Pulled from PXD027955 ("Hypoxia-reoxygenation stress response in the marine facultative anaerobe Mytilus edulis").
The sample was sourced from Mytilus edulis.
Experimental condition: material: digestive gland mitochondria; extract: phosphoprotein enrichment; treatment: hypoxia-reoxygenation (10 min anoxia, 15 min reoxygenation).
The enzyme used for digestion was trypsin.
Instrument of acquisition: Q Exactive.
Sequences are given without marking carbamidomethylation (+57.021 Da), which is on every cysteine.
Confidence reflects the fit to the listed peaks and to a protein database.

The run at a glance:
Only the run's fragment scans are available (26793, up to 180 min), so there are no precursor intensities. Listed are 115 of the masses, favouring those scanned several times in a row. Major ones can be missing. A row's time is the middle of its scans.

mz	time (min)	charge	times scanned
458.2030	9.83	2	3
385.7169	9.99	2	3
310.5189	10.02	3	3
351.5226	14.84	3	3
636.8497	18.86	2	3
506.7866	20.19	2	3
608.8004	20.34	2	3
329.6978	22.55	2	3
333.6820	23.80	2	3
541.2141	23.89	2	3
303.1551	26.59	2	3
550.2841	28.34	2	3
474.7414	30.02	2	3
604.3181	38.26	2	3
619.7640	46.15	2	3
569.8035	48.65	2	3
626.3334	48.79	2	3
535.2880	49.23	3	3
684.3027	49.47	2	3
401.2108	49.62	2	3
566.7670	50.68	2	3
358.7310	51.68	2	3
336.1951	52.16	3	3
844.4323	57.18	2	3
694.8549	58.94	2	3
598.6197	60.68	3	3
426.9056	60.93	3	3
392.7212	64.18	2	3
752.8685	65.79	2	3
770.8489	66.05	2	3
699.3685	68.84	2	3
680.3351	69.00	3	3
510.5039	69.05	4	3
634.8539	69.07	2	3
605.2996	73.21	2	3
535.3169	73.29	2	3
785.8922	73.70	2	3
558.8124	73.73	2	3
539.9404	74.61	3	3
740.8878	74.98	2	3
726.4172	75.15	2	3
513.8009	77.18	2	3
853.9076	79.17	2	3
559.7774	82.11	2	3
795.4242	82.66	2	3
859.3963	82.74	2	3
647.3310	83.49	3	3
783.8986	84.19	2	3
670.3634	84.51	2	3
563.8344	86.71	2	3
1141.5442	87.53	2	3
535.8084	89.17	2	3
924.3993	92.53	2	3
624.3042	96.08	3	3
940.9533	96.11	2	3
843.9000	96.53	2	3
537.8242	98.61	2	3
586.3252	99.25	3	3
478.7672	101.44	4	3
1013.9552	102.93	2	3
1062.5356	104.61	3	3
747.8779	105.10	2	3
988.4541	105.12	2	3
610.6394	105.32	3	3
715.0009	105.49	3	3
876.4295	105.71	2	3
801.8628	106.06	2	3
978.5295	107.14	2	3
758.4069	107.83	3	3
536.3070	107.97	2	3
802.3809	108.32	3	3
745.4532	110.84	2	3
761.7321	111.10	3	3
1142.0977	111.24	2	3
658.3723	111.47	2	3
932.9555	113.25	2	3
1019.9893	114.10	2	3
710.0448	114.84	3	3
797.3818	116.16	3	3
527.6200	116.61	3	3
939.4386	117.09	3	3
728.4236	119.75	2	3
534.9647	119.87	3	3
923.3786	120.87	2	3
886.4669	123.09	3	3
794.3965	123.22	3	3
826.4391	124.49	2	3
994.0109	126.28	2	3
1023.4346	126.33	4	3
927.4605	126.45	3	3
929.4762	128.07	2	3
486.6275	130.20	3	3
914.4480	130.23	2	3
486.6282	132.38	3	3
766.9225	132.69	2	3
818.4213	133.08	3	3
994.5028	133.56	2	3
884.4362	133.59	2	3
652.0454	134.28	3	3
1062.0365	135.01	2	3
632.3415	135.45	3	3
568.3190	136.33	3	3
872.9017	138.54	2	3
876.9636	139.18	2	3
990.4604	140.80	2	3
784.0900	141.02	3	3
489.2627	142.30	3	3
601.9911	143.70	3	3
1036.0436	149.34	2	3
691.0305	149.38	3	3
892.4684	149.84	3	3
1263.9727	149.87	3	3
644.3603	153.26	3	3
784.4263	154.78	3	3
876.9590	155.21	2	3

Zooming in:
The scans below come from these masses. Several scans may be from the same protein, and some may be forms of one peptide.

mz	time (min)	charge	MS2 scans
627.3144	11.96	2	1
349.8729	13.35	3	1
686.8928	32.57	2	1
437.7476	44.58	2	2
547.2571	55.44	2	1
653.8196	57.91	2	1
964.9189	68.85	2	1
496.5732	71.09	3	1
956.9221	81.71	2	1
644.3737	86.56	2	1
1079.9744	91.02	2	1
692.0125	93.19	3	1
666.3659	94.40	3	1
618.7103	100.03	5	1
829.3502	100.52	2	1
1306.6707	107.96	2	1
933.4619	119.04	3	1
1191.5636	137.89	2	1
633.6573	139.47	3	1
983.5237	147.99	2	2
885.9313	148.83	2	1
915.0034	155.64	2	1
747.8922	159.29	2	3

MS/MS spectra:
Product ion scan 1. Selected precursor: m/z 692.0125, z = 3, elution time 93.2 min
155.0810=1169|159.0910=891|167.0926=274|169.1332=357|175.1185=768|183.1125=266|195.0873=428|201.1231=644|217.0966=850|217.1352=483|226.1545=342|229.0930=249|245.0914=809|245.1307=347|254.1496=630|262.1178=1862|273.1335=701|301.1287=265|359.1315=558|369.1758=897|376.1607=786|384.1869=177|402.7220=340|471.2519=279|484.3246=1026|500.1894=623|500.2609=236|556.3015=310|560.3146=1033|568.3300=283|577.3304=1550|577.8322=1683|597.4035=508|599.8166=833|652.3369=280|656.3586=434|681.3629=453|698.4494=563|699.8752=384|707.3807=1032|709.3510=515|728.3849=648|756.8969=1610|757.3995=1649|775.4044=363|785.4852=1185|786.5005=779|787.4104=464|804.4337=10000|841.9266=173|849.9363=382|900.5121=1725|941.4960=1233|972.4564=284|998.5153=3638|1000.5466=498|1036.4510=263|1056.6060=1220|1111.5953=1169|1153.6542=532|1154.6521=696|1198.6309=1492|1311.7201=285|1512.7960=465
First choice: FNNWGGSLSIGHPFGATGVR
Match confidence: confident
Competing matches: -
Fragment ions:
159.0910 immonium W
167.0926 int GH-CO
175.1185 y1
183.1125 int SL-H2O
195.0873 int GH
201.1231 int SL
229.0930 int NN
245.0914 b2-NH3
262.1178 b2
273.1335 int NW-CO
301.1287 int NW
359.1315 b3-NH3
376.1607 b3
402.7220 y8^2
471.2519 y9^2
556.3015 y11^2
560.3146 y6
599.8166 y12^2
656.3586 y13^2
699.8752 y14^2
707.3807 y7
728.3849 y15^2
756.8969 y16^2
757.3995 y16^2 iso1
787.4104 y8-NH3
804.4337 y8
849.9363 y17^2
941.4960 y9
998.5153 y10
1111.5953 y11
1198.6309 y12
1311.7201 y13
1512.7960 y16

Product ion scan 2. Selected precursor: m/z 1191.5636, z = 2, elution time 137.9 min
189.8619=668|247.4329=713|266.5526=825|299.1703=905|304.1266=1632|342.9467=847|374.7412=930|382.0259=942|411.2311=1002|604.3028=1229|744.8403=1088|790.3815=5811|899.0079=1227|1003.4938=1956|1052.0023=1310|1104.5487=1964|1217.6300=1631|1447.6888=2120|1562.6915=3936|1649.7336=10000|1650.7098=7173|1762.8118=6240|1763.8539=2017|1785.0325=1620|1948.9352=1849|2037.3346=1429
First choice: FSSINALSDDDLTNVWENVSR
Match confidence: probable
Competing matches: -
Fragment ions:
299.1703 int INA
304.1266 b3-H2O
604.3028 y5
790.3815 y6
1003.4938 y8
1104.5487 y9
1217.6300 y10
1447.6888 y12
1562.6915 y13
1649.7336 y14
1762.8118 y15

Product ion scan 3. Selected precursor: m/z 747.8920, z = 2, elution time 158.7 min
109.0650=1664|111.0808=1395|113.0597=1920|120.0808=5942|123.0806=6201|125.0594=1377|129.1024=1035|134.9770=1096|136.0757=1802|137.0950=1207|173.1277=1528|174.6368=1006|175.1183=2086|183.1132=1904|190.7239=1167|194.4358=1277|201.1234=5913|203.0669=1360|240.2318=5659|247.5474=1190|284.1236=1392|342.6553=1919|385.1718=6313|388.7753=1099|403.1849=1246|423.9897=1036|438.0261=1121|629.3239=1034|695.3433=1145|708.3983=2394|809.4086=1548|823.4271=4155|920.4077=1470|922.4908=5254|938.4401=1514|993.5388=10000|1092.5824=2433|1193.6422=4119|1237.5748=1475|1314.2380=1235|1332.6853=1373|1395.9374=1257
First choice: DSVTVAVDAVIYSR
Match confidence: confident
Competing matches: -
Fragment ions:
136.0757 immonium Y
175.1183 y1
203.0669 b2
284.1236 b3-H2O
385.1718 b4-H2O
403.1849 b4
708.3983 y6
823.4271 y7
922.4908 y8
993.5388 y9
1193.6422 y11

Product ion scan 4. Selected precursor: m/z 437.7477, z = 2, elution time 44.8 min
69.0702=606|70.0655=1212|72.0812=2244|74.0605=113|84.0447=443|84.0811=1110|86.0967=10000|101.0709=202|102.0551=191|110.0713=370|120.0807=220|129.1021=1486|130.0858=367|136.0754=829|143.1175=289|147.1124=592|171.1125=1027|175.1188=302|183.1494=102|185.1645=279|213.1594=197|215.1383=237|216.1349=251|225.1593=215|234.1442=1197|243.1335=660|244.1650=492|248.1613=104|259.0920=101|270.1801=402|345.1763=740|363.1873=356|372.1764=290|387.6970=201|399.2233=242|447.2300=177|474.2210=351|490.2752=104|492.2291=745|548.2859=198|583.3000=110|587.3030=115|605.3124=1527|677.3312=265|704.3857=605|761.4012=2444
First choice: IGVLEESK
Match confidence: confident
Competing matches: -
Fragment ions:
72.0812 immonium V
84.0447 immonium E-H2O
84.0811 immonium K-NH3
86.0967 immonium L/I
102.0551 immonium E
129.1021 y1-H2O
130.0858 y1-NH3
143.1175 a2
147.1124 y1
171.1125 b2
185.1645 int VL-CO
213.1594 int VL
215.1383 int LE-CO
216.1349 y2-H2O
234.1442 y2
243.1335 int LE
259.0920 int EE
270.1801 b3
345.1763 y3-H2O
363.1873 y3
372.1764 int LEE
399.2233 int GVLE
474.2210 y4-H2O
492.2291 y4
587.3030 y5-H2O
605.3124 y5
704.3857 y6
761.4012 y7

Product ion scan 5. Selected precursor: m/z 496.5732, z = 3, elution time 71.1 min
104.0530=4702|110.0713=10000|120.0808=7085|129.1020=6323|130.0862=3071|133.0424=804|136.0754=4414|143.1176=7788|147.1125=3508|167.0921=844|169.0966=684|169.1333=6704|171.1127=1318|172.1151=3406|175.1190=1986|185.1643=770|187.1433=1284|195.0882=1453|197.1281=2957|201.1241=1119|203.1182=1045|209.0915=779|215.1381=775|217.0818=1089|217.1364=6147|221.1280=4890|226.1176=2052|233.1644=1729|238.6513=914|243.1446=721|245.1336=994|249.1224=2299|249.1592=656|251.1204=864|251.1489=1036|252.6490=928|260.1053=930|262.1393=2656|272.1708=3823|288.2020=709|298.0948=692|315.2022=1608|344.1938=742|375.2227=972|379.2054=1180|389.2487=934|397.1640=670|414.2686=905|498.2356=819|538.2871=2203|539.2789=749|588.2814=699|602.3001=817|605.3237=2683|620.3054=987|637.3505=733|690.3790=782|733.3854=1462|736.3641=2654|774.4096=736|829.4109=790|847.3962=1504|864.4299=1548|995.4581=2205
First choice: MLTFMQMSENKK
Match confidence: confident
Competing matches: -
Fragment ions:
104.0530 immonium M
120.0808 immonium F
129.1020 y1-H2O
130.0862 y1-NH3
147.1125 y1
217.1364 a2
245.1336 b2
389.2487 y3
498.2356 y8^2
605.3237 y5
736.3641 y6
847.3962 y7-NH3
864.4299 y7
995.4581 y8

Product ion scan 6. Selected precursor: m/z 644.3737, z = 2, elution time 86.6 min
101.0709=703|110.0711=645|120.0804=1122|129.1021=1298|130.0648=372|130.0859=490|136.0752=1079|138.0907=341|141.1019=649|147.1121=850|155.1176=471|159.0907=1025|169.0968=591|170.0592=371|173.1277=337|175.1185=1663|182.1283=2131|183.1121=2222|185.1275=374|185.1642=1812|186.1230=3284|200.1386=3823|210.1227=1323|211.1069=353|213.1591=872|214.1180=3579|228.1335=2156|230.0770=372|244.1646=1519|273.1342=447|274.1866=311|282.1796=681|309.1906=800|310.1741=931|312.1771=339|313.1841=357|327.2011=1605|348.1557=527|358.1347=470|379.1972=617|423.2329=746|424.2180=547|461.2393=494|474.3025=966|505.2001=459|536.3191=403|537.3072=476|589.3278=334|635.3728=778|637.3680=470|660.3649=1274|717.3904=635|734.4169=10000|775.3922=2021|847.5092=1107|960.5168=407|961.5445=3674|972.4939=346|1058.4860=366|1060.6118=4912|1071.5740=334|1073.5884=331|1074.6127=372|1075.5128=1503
First choice: QVVNIPSYIVR
Match confidence: confident
Competing matches: -
Fragment ions:
101.0709 a1
136.0752 immonium Y
175.1185 y1
185.1642 int IV-CO
186.1230 int VN-CO
200.1386 a2
210.1227 b2-H2O
211.1069 b2-NH3
213.1591 int IV
214.1180 int VN
228.1335 b2
274.1866 y2
309.1906 b3-H2O
310.1741 b3-NH3
313.1841 int VVN
327.2011 b3
348.1557 int PSY
423.2329 b4-H2O
424.2180 b4-NH3
461.2393 int IPSY
536.3191 b5-H2O
537.3072 b5-NH3
635.3728 p-H2O^2
637.3680 y5
717.3904 y6-NH3
734.4169 y6
847.5092 y7
961.5445 y8
1060.6118 y9

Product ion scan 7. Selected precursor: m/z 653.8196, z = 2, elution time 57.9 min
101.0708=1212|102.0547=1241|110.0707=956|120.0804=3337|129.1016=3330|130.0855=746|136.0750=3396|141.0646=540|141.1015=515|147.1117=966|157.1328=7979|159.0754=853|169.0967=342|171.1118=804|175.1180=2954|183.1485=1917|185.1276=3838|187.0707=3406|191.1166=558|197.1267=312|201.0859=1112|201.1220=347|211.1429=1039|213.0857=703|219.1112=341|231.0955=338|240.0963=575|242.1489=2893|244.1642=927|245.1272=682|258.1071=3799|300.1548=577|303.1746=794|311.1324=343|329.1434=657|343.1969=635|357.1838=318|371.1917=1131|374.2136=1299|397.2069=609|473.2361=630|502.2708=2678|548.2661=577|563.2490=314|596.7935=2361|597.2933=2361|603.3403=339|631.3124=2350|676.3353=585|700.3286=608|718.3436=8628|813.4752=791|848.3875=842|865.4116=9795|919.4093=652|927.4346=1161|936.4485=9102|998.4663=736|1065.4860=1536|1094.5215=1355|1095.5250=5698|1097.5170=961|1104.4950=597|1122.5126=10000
First choice: ALGEAFSEQAQR
Match confidence: confident
Competing matches: -
Fragment ions:
101.0708 immonium Q
102.0547 immonium E
120.0804 immonium F
157.1328 a2
159.0754 int GE-CO
171.1118 int LG
175.1180 y1
185.1276 b2
187.0707 int GE
191.1166 int AF-CO
201.0859 int EA
219.1112 int AF
240.0963 int EQ-H2O
242.1489 b3
258.1071 int EQ
300.1548 int LGE
303.1746 y2
311.1324 int EQA-H2O
329.1434 int EQA
343.1969 a4
357.1838 y3-NH3
371.1917 b4
374.2136 y3
502.2708 y4
631.3124 y5
700.3286 y6-H2O
718.3436 y6
848.3875 y7-NH3
865.4116 y7
936.4485 y8
1065.4860 y9
1104.4950 y10-H2O
1122.5126 y10

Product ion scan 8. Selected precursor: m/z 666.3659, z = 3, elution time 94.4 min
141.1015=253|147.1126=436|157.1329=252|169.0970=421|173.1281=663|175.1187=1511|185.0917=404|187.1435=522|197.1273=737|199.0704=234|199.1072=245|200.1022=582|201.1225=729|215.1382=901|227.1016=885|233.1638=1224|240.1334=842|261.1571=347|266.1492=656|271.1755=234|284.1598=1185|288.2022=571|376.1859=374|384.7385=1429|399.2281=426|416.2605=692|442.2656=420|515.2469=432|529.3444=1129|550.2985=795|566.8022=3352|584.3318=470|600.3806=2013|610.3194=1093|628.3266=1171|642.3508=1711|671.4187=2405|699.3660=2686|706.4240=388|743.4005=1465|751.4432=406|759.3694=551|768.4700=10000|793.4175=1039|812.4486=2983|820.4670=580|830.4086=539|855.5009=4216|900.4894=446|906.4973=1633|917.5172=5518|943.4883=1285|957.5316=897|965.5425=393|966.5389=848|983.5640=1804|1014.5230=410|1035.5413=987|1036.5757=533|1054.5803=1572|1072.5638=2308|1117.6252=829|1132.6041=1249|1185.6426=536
First choice: ALKEAADIMAQSPAAIQLR
Match confidence: confident
Competing matches: -
Fragment ions:
141.1015 int PA-CO
157.1329 a2
169.0970 int PA
175.1187 y1
185.0917 int SP
200.1022 int AQ
240.1334 int PAA
271.1755 y2-NH3
284.1598 b6-NH3^2
288.2022 y2
384.7385 y7^2
416.2605 y3
442.2656 b4
529.3444 y4
600.3806 y5
671.4187 y6
699.3660 b7
751.4432 y7-NH3
768.4700 y7
812.4486 b8
855.5009 y8
943.4883 b9
965.5425 y9-H2O
966.5389 y9-NH3
983.5640 y9
1014.5230 b10
1185.6426 y11

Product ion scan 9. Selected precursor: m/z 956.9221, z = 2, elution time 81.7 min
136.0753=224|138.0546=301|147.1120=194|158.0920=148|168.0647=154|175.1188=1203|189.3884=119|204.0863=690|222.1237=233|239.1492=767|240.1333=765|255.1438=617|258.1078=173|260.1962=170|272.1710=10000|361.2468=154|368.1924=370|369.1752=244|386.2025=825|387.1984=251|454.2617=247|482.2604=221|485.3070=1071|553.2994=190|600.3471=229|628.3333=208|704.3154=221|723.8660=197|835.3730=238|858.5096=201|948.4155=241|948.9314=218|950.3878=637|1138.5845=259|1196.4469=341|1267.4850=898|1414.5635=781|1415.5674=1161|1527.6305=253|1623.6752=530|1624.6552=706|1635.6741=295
First choice: QKEIFAMDDMSETDPR
Match confidence: confident
Competing matches: -
Fragment ions:
158.0920 y1-NH3
175.1188 y1
239.1492 b2-H2O
240.1333 b2-NH3
255.1438 y2-NH3
272.1710 y2
368.1924 b3-H2O
369.1752 b3-NH3
386.2025 b3
387.1984 y3
482.2604 b4-NH3
628.3333 b5-H2O
704.3154 y6
835.3730 y7
948.4155 p-NH3^2
950.3878 y8
1196.4469 y10
1267.4850 y11
1414.5635 y12
1415.5674 y12 iso1
1527.6305 y13
1623.6752 b14-H2O
1624.6552 b14-NH3

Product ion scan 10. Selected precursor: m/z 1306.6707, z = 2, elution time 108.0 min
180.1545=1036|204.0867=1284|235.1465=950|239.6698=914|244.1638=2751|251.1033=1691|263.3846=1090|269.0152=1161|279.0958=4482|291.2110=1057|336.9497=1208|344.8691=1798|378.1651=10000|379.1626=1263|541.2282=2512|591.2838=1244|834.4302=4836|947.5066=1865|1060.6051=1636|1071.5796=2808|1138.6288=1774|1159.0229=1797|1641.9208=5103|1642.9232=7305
First choice: DYVYVSQDPKDQLLLGPTYATPK as its M+1 isotope
Match confidence: probable
Competing matches: -
Fragment ions:
244.1638 y2
251.1033 a2
279.0958 b2
378.1651 b3
541.2282 b4
834.4302 y8
947.5066 y9
1060.6051 y10
1641.9208 y15
1642.9232 y15 iso1

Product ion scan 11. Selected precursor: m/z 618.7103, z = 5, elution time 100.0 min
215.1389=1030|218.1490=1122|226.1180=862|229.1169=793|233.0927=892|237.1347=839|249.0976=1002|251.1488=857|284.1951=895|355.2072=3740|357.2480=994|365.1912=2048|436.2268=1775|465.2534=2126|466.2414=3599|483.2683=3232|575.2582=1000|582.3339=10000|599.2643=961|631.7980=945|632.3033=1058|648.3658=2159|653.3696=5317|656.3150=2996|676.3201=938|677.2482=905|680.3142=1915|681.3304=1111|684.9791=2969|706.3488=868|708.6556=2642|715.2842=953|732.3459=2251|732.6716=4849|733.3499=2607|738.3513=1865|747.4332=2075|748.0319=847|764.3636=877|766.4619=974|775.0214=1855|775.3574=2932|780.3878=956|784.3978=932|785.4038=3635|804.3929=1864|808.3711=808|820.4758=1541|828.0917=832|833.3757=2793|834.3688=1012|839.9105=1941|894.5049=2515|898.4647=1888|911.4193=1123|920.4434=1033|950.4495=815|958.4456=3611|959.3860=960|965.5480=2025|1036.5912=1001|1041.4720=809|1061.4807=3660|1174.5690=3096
First choice: KIMEESDIDIHVADGFDHAAQLAVQHAK as its M+1 isotope
Match confidence: confident
Competing matches: -
Fragment ions:
218.1490 y2
229.1169 int DI
237.1347 int HV
251.1488 int IH
284.1951 int LAV
355.2072 y3
365.1912 int VQH
436.2268 int AVQH
465.2534 y4-H2O
466.2414 y4-NH3
483.2683 y4
582.3339 y5
653.3696 y6
656.3150 b11^2
684.9791 b18^3
708.6556 b19^3
732.3459 b20^3
766.4619 y7
775.0214 b21^3
775.3574 b21^3 iso1
804.3929 y15^2
833.3757 b7
839.9105 y16^2
894.5049 y8
958.4456 b17^2
965.5480 y9
1036.5912 y10
1061.4807 b9
1174.5690 b10

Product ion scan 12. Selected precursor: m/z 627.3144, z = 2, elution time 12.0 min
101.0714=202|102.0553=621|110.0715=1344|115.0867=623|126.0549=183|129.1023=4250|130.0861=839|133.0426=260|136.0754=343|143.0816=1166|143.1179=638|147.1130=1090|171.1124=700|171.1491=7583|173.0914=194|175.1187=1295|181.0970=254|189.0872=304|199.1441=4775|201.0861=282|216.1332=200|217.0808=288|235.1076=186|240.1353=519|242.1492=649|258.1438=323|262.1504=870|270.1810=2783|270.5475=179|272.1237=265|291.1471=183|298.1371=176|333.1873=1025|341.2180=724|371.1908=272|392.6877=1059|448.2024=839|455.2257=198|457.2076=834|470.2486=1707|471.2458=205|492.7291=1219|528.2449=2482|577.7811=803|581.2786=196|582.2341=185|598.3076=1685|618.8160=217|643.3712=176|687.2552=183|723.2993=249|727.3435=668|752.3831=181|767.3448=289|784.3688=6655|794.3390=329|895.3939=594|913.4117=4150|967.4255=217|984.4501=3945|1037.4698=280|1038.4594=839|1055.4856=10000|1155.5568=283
First choice: VVAAEGEQHASR
Match confidence: confident
Competing matches: -
Fragment ions:
101.0714 immonium Q
102.0553 immonium E
110.0715 immonium H
115.0867 int AA-CO
143.0816 int AA
143.1179 int VA-CO
171.1124 int VA
171.1491 a2
173.0914 int AE-CO
175.1187 y1
199.1441 b2
201.0861 int AE
242.1492 int VAA
262.1504 y2
270.1810 b3
272.1237 int AAE
333.1873 y3
341.2180 b4
371.1908 int VAAE
392.6877 y7^2
448.2024 y8-H2O^2
457.2076 y8^2
470.2486 y4
492.7291 y9^2
528.2449 y10^2
577.7811 y11^2
581.2786 y5-NH3
598.3076 y5
727.3435 y6
895.3939 y8-H2O
913.4117 y8
967.4255 y9-NH3
984.4501 y9
1037.4698 y10-H2O
1038.4594 y10-NH3
1055.4856 y10

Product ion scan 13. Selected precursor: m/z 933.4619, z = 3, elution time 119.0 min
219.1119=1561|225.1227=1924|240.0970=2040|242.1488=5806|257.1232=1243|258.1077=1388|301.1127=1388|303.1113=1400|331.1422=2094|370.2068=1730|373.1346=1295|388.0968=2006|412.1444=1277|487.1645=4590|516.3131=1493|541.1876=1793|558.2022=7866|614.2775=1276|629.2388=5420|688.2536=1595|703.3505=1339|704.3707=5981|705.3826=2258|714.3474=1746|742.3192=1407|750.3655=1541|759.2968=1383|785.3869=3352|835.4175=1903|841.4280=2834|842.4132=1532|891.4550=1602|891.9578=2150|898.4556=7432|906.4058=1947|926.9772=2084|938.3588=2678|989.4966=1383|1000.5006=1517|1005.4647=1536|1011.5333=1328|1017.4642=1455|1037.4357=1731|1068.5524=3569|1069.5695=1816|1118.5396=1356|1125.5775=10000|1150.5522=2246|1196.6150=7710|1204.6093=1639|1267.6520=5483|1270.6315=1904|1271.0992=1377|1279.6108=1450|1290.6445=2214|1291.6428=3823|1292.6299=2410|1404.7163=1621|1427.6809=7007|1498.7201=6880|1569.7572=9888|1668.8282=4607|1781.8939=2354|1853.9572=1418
First choice: LQQEDGQFALVAACAAGGIGHGMLVER
Match confidence: confident
Competing matches: -
Fragment ions:
219.1119 int FA
225.1227 b2-NH3
240.0970 int QE-H2O
242.1488 b2
257.1232 int QQ
258.1077 int QE
301.1127 int DGQ
303.1113 int AAC
370.2068 b3
373.1346 int QED
516.3131 y4
614.2775 b5
704.3707 y6
714.3474 y14^2
785.3869 y16^2
841.4280 y7
891.4550 y18^2
891.9578 y18^2 iso1
898.4556 y8
926.9772 y19^2
1000.5006 y20^2
1011.5333 y9
1017.4642 b9
1068.5524 y10
1125.5775 y11
1150.5522 y23^2
1196.6150 y12
1267.6520 y13
1427.6809 y14
1498.7201 y15
1569.7572 y16
1668.8282 y17
1781.8939 y18

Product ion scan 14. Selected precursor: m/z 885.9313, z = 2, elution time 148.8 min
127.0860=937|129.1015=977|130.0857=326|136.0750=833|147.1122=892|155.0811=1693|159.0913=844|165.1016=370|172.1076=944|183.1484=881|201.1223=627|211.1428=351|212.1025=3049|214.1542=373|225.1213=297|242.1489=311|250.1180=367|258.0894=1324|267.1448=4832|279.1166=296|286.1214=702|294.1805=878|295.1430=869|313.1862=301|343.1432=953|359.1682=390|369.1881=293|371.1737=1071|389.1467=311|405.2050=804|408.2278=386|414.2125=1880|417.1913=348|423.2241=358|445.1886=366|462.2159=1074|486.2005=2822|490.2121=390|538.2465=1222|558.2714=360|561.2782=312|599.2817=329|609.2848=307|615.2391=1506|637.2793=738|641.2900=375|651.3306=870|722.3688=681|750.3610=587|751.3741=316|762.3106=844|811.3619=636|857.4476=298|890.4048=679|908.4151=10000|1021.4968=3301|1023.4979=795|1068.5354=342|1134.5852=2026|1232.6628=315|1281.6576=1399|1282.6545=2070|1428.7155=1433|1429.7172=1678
First choice: GPGMFFILPCLDEFK
Match confidence: confident
Competing matches: -
Fragment ions:
127.0860 a2
129.1015 y1-H2O
130.0857 y1-NH3
147.1122 y1
155.0811 b2
183.1484 int LP-CO
211.1428 int LP
212.1025 b3
258.0894 int PC
279.1166 int MF
286.1214 int PGM
294.1805 y2
295.1430 int FF
343.1432 b4
371.1737 int LPC
389.1467 int CLD
408.2278 int FFI
423.2241 y3
462.2159 a5
486.2005 int PCLD
490.2121 b5
538.2465 y4
609.2848 a6
615.2391 int PCLDE
637.2793 b6
651.3306 y5
722.3688 a7
750.3610 b7
762.3106 int PCLDEF
811.3619 y6
890.4048 y7-H2O
908.4151 y7
1021.4968 y8
1134.5852 y9
1281.6576 y10
1282.6545 y10 iso1
1428.7155 y11
1429.7172 y11 iso1

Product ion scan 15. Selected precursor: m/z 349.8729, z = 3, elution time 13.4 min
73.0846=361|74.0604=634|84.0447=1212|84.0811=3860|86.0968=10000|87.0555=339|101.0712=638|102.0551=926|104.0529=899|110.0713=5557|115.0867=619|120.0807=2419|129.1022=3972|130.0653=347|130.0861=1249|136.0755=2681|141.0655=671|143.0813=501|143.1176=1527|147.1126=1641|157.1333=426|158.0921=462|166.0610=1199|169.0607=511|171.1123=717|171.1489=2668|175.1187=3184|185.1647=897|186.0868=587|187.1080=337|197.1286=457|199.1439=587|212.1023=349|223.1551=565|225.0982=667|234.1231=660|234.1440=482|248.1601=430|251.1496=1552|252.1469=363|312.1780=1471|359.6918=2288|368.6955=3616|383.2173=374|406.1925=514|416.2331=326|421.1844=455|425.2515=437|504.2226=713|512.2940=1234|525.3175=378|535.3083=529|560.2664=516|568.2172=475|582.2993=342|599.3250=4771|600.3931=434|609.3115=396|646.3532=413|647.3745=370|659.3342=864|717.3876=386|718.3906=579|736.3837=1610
First choice: VVIHSSIHR
Match confidence: confident
Competing matches: -
Fragment ions:
86.0968 immonium L/I
110.0713 immonium H
158.0921 y1-NH3
171.1489 a2
175.1187 y1
199.1439 b2
223.1551 int IH-CO
225.0982 int HS
251.1496 int IH
312.1780 y2
359.6918 y6-H2O^2
368.6955 y6^2
416.2331 y7-H2O^2
512.2940 y4
582.2993 y5-NH3
599.3250 y5
736.3837 y6

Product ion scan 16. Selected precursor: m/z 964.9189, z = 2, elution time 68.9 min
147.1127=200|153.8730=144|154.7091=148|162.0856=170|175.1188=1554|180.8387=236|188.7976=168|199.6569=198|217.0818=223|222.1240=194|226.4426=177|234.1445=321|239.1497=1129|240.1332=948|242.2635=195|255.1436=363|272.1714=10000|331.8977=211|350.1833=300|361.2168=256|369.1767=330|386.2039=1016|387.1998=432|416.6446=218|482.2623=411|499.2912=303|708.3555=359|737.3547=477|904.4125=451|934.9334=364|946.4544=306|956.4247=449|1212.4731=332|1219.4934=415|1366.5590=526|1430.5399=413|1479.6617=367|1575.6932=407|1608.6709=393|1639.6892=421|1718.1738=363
Against scan 9, this peptide measures about 15.99 Da heavier. The peaks in common include scan 9's b3, y1, y2 and y3. Moved by the same mass: scan 9's y12 to 1430.5399.
First choice: QKEIFAM(ox)DDMSETDPR
Match confidence: likely
Competing matches: QKEIFAMDDM(ox)SETDPR (unlikely)
Fragment ions for the leading candidate:
175.1188 y1
217.0818 int SE
239.1497 b2-H2O
240.1332 b2-NH3
255.1436 y2-NH3
272.1714 y2
369.1767 b3-NH3
386.2039 b3
387.1998 y3
482.2623 b4-NH3
499.2912 b4
956.4247 p-NH3^2
1219.4934 y11-CH4SO
1366.5590 y12-CH4SO
1430.5399 y12

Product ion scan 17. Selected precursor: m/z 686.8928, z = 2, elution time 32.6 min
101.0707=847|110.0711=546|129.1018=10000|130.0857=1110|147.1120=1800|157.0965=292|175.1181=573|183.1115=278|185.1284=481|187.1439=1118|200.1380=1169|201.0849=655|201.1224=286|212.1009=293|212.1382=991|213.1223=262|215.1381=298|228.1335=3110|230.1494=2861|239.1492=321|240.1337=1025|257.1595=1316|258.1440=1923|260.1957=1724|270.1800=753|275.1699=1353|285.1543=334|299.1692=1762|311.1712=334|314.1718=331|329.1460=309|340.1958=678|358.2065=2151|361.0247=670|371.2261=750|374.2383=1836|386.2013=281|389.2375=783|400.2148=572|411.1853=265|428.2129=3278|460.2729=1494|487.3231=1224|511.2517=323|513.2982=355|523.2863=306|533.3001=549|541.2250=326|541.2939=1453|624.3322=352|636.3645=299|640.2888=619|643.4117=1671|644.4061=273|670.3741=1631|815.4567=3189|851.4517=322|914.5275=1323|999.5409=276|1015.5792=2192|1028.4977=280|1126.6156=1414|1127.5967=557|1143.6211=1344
First choice: TKQTVGDGVLVQK
Match confidence: confident
Competing matches: -
Fragment ions:
101.0707 immonium Q
129.1018 y1-H2O
130.0857 y1-NH3
147.1120 y1
157.0965 int VG
183.1115 int TV-H2O
200.1380 int VQ-CO
201.1224 int TV
212.1382 b2-H2O
213.1223 b2-NH3
228.1335 int VQ
230.1494 b2
257.1595 y2-H2O
258.1440 y2-NH3
270.1800 int GVL
275.1699 y2
299.1692 b6-H2O^2
329.1460 int VGDG
340.1958 b3-H2O
358.2065 b3
374.2383 y3
386.2013 int QTVG
487.3231 y4
541.2939 b5-NH3
636.3645 y12^2
643.4117 y6
815.4567 y8
914.5275 y9
999.5409 b10
1015.5792 y10
1126.6156 y11-NH3
1143.6211 y11

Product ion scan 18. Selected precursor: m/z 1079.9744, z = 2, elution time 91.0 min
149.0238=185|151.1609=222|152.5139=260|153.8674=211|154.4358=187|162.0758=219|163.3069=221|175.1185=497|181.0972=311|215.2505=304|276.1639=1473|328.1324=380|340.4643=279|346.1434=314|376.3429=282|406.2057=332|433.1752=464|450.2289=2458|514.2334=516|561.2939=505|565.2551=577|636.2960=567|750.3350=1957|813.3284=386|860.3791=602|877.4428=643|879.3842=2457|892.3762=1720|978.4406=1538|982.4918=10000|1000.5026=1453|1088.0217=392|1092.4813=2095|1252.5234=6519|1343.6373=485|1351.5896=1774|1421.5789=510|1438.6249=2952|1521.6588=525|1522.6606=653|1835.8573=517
First choice: IFDPTM(ox)SVCNVENADSSTR
Match confidence: confident
Competing matches: -
Fragment ions:
175.1185 y1
276.1639 y2
328.1324 int PTM(ox)-H2O
346.1434 int PTM(ox)
433.1752 int PTM(ox)S
450.2289 y4
565.2551 y5
636.2960 y6
750.3350 y7
860.3791 y16-CH4SO^2
879.3842 y8
892.3762 y16^2
978.4406 y9
1092.4813 y10
1252.5234 y11
1351.5896 y12
1421.5789 y13-NH3
1438.6249 y13
1521.6588 y14-CH4SO
1522.6606 y14-CH4SO iso1

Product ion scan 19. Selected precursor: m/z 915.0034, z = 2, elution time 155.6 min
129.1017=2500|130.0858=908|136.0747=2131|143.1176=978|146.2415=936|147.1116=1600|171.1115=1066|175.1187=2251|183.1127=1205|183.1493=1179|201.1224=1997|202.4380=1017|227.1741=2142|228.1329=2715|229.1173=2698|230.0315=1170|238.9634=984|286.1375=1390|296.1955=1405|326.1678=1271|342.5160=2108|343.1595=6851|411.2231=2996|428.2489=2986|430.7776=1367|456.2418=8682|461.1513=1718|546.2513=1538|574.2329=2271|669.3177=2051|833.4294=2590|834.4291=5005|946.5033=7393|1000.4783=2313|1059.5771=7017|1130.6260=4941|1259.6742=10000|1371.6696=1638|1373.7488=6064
First choice: GGLDLIEALLTDEDLIK as its M+1 isotope
Match confidence: confident
Competing matches: -
Fragment ions:
129.1017 y1-H2O
130.0858 y1-NH3
143.1176 int GL-CO
147.1116 y1
171.1115 int GL
201.1224 int LD-CO
227.1741 int LI
228.1329 b3
229.1173 int LD
286.1375 int GLD
343.1595 b4
428.2489 a5
456.2418 b5
461.1513 int TDED
833.4294 y7
834.4291 y7 iso1
946.5033 y8
1059.5771 y9
1130.6260 y10
1259.6742 y11

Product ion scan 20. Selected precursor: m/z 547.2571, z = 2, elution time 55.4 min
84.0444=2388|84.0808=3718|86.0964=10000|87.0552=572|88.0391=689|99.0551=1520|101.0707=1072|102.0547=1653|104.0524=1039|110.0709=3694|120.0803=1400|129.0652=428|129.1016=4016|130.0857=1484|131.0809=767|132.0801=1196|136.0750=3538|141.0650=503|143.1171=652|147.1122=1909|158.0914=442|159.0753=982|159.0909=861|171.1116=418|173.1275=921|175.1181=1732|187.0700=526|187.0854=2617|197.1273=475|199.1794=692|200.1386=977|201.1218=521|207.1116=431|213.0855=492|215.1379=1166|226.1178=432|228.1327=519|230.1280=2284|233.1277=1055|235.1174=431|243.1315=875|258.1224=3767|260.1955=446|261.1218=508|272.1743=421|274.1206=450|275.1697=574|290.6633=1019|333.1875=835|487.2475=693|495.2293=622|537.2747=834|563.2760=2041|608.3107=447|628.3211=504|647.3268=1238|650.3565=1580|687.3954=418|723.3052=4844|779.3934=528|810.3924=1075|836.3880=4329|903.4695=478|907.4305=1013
First choice: AWICTETGR
Match confidence: confident
Competing matches: -
Fragment ions:
84.0444 immonium E-H2O
86.0964 immonium L/I
102.0547 immonium E
158.0914 y1-NH3
159.0909 immonium W
175.1181 y1
230.1280 a2
258.1224 b2
333.1875 y3
563.2760 y5
723.3052 y6
836.3880 y7

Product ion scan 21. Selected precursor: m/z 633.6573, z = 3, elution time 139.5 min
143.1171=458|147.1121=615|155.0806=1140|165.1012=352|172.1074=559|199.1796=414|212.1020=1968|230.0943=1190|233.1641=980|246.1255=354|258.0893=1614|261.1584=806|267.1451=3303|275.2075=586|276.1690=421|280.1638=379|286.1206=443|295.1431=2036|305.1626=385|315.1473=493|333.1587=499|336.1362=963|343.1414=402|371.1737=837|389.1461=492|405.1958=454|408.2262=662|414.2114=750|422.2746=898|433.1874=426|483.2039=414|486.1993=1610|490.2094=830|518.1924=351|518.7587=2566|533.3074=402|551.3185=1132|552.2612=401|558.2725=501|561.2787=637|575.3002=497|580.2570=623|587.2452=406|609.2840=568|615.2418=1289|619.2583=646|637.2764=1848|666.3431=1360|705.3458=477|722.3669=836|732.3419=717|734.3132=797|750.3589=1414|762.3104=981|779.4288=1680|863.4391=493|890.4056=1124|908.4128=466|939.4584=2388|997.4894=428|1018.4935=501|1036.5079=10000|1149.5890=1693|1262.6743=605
Relative to scan 14, this peptide measures about 128.10 Da heavier. Shared peaks include scan 14's b2, b3, b4, b5, b6, b7 and y1. Moved by the same mass: scan 14's y2 to 422.2746 (y3 here), y3 to 551.3185 (y4 here), y4 to 666.3431 (y5 here), y5 to 779.4288 (y6 here), y6 to 939.4584 (y7 here).
First choice: GPGMFFILPCLDEFKK
Match confidence: confident
Competing matches: -
Fragment ions:
147.1121 y1
155.0806 b2
212.1020 b3
230.0943 int PC-CO
233.1641 int FI-CO
258.0893 int PC
261.1584 int FI
275.2075 y2
276.1690 int FK
286.1206 int PGM
295.1431 int FF
315.1473 a4
336.1362 int GMF
343.1414 b4
371.1737 int LPC
389.1461 int CLD
408.2262 int FFI
422.2746 y3
433.1874 int PGMF
483.2039 int GMFF
486.1993 int PCLD
490.2094 b5
518.1924 int CLDE
518.7587 y8^2
533.3074 y4-H2O
551.3185 y4
575.3002 y9^2
580.2570 int PGMFF
609.2840 a6
615.2418 int PCLDE
637.2764 b6
666.3431 y5
722.3669 a7
750.3589 b7
762.3104 int PCLDEF
779.4288 y6
863.4391 b8
939.4584 y7
1018.4935 y8-H2O
1036.5079 y8
1149.5890 y9
1262.6743 y10

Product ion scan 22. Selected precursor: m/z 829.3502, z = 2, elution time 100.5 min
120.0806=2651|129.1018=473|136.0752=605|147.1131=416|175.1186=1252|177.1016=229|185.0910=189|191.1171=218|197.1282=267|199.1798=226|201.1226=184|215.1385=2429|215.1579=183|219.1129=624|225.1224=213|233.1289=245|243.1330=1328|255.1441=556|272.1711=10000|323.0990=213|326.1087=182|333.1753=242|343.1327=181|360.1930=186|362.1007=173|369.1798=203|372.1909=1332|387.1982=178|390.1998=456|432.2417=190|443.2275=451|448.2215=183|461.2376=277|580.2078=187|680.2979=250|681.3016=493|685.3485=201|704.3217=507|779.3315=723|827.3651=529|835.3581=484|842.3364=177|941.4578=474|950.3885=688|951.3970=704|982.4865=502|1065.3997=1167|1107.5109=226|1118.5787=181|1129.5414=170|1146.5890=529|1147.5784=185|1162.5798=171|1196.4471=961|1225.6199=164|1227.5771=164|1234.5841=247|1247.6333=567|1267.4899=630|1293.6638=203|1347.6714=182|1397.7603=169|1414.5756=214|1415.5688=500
First choice: EIFAMDDMSETDPR as its M+1 isotope
Match confidence: confident
Competing matches: -
Fragment ions:
120.0806 immonium F
175.1186 y1
191.1171 int FA-CO
215.1385 a2
219.1129 int FA
225.1224 b2-H2O
243.1330 b2
255.1441 y2-NH3
272.1711 y2
362.1007 int MDD
372.1909 b3-H2O
387.1982 y3
390.1998 b3
443.2275 b4-H2O
461.2376 b4
704.3217 y6
835.3581 y7
950.3885 y8
951.3970 y8 iso1
1196.4471 y10
1267.4899 y11

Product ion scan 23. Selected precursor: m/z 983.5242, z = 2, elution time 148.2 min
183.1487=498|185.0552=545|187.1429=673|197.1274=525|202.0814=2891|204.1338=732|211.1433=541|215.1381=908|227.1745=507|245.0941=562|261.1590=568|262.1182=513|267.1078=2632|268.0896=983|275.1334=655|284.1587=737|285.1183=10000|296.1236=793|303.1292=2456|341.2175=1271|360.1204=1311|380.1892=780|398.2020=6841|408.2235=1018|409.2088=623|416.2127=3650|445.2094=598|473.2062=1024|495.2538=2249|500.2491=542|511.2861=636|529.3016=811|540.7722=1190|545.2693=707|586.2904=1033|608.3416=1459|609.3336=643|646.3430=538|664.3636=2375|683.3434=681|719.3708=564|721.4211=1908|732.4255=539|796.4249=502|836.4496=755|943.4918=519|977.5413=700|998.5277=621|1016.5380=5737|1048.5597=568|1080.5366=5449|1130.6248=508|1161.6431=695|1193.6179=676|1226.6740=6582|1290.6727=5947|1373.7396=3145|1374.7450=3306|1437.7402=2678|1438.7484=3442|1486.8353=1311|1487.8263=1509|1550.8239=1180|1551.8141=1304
First choice: NSTIIFPLPM(ox)DLLSGFGK
Match confidence: confident
Competing matches: -
Fragment ions:
183.1487 int PL-CO
185.0552 b2-NH3
187.1429 int TI-CO
197.1274 int TI-H2O
202.0814 b2
204.1338 y2
211.1433 int PL
215.1381 int TI
227.1745 int II
245.0941 int PM(ox)
261.1590 int IF
262.1182 int GFG
275.1334 a3
285.1183 b3-H2O
303.1292 b3
360.1204 int PM(ox)D
398.2020 b4-H2O
408.2235 y4
416.2127 b4
473.2062 int LPM(ox)D
495.2538 y5
511.2861 b5-H2O
529.3016 b5
540.7722 y10^2
586.2904 int PM(ox)DLL
608.3416 y6
683.3434 int PLPM(ox)DL
719.3708 y13^2
721.4211 y7
836.4496 y8
1016.5380 y10-CH4SO
1080.5366 y10
1193.6179 y11
1226.6740 y12-CH4SO
1290.6727 y12
1373.7396 y13-CH4SO
1374.7450 y13-CH4SO iso1
1437.7402 y13
1438.7484 y13 iso1
1486.8353 y14-CH4SO
1487.8263 y14-CH4SO iso1
1550.8239 y14
1551.8141 y14 iso1

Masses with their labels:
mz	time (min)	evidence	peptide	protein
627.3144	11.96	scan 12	VVAAEGEQHASR	a variant or close relative of STOM (A0A8S3T114)
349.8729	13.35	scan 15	VVIHSSIHR	EIF3M (A0A8S3PUC6)
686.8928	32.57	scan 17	TKQTVGDGVLVQK	Succinate--CoA ligase [GDP-forming] subunit beta, mitochondrial (A0A8S3UPA7)
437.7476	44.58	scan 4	IGVLEESK	Small ribosomal subunit protein uS4 (A0A8S3SK82)
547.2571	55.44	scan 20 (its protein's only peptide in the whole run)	AWICTETGR	Uncharacterized protein (A0A8S3UFM7) (rests on one peptide)
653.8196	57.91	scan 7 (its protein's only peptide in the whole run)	ALGEAFSEQAQR	ARFIP (A0A8S3TXL7) (rests on one peptide)
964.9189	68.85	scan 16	QKEIFAM(ox)DDMSETDPR (site uncertain)	Succinate--CoA ligase [GDP-forming] subunit beta, mitochondrial (A0A8S3UPA7)
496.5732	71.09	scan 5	MLTFMQMSENKK	EIF3M (A0A8S3PUC6)
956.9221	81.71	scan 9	QKEIFAMDDMSETDPR	Succinate--CoA ligase [GDP-forming] subunit beta, mitochondrial (A0A8S3UPA7)
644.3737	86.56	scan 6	QVVNIPSYIVR	Small ribosomal subunit protein uS4 (A0A8S3SK82)
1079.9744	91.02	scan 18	IFDPTM(ox)SVCNVENADSSTR	STOM (A0A8S3T114)
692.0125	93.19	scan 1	FNNWGGSLSIGHPFGATGVR	acetyl-CoA C-acyltransferase (A0A8S3RL88)
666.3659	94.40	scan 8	ALKEAADIMAQSPAAIQLR	STOM (A0A8S3T114)
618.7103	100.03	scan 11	KIMEESDIDIHVADGFDHAAQLAVQHAK as its M+1 isotope	Succinate--CoA ligase [GDP-forming] subunit beta, mitochondrial (A0A8S3UPA7)
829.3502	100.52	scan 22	EIFAMDDMSETDPR as its M+1 isotope	Succinate--CoA ligase [GDP-forming] subunit beta, mitochondrial (A0A8S3UPA7)
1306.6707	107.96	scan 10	DYVYVSQDPKDQLLLGPTYATPK as its M+1 isotope	acetyl-CoA C-acyltransferase (A0A8S3RL88)
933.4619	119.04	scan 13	LQQEDGQFALVAACAAGGIGHGMLVER	acetyl-CoA C-acyltransferase (A0A8S3RL88)
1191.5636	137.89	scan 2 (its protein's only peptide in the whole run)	FSSINALSDDDLTNVWENVSR	Coiled-coil domain-containing protein 81 (A0A8S3SV20) (rests on one peptide)
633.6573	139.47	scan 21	GPGMFFILPCLDEFKK	STOM (A0A8S3T114)
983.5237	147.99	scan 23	NSTIIFPLPM(ox)DLLSGFGK	STOM (A0A8S3T114)
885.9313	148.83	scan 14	GPGMFFILPCLDEFK	STOM (A0A8S3T114)
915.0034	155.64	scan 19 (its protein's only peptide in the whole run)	GGLDLIEALLTDEDLIK as its M+1 isotope	histidine--tRNA ligase (A0A8S3THI6) (rests on one peptide)
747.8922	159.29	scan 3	DSVTVAVDAVIYSR	STOM (A0A8S3T114)

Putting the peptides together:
- Scans 1, 10 and 13: 3 peptides of acetyl-CoA C-acyltransferase (MEDL_21777, A0A8S3RL88). These scans cover residues 336-358, 389-408 and 417-443 of its 446 residues.
- Scans 3, 8, 12, 14, 18, 21 and 23: 7 peptides of STOM (MEDL_37492, A0A8S3T114) or of its close relatives.
- Scans 4 and 6: 2 peptides of Small ribosomal subunit protein uS4 (MEDL_34606, A0A8S3SK82). These scans cover residues 83-90 and 139-149 of its 190 residues.
- Scans 5 and 15: 2 peptides of EIF3M (MEDL_783, A0A8S3PUC6). These scans cover residues 224-235 and 277-285 of its 327 residues.
- Scans 9, 11, 16, 17 and 22: 4 peptides of Succinate--CoA ligase [GDP-forming] subunit beta, mitochondrial (MEDL_56265, A0A8S3UPA7). These scans cover residues 122-134, 265-280 and 398-425 of its 441 residues.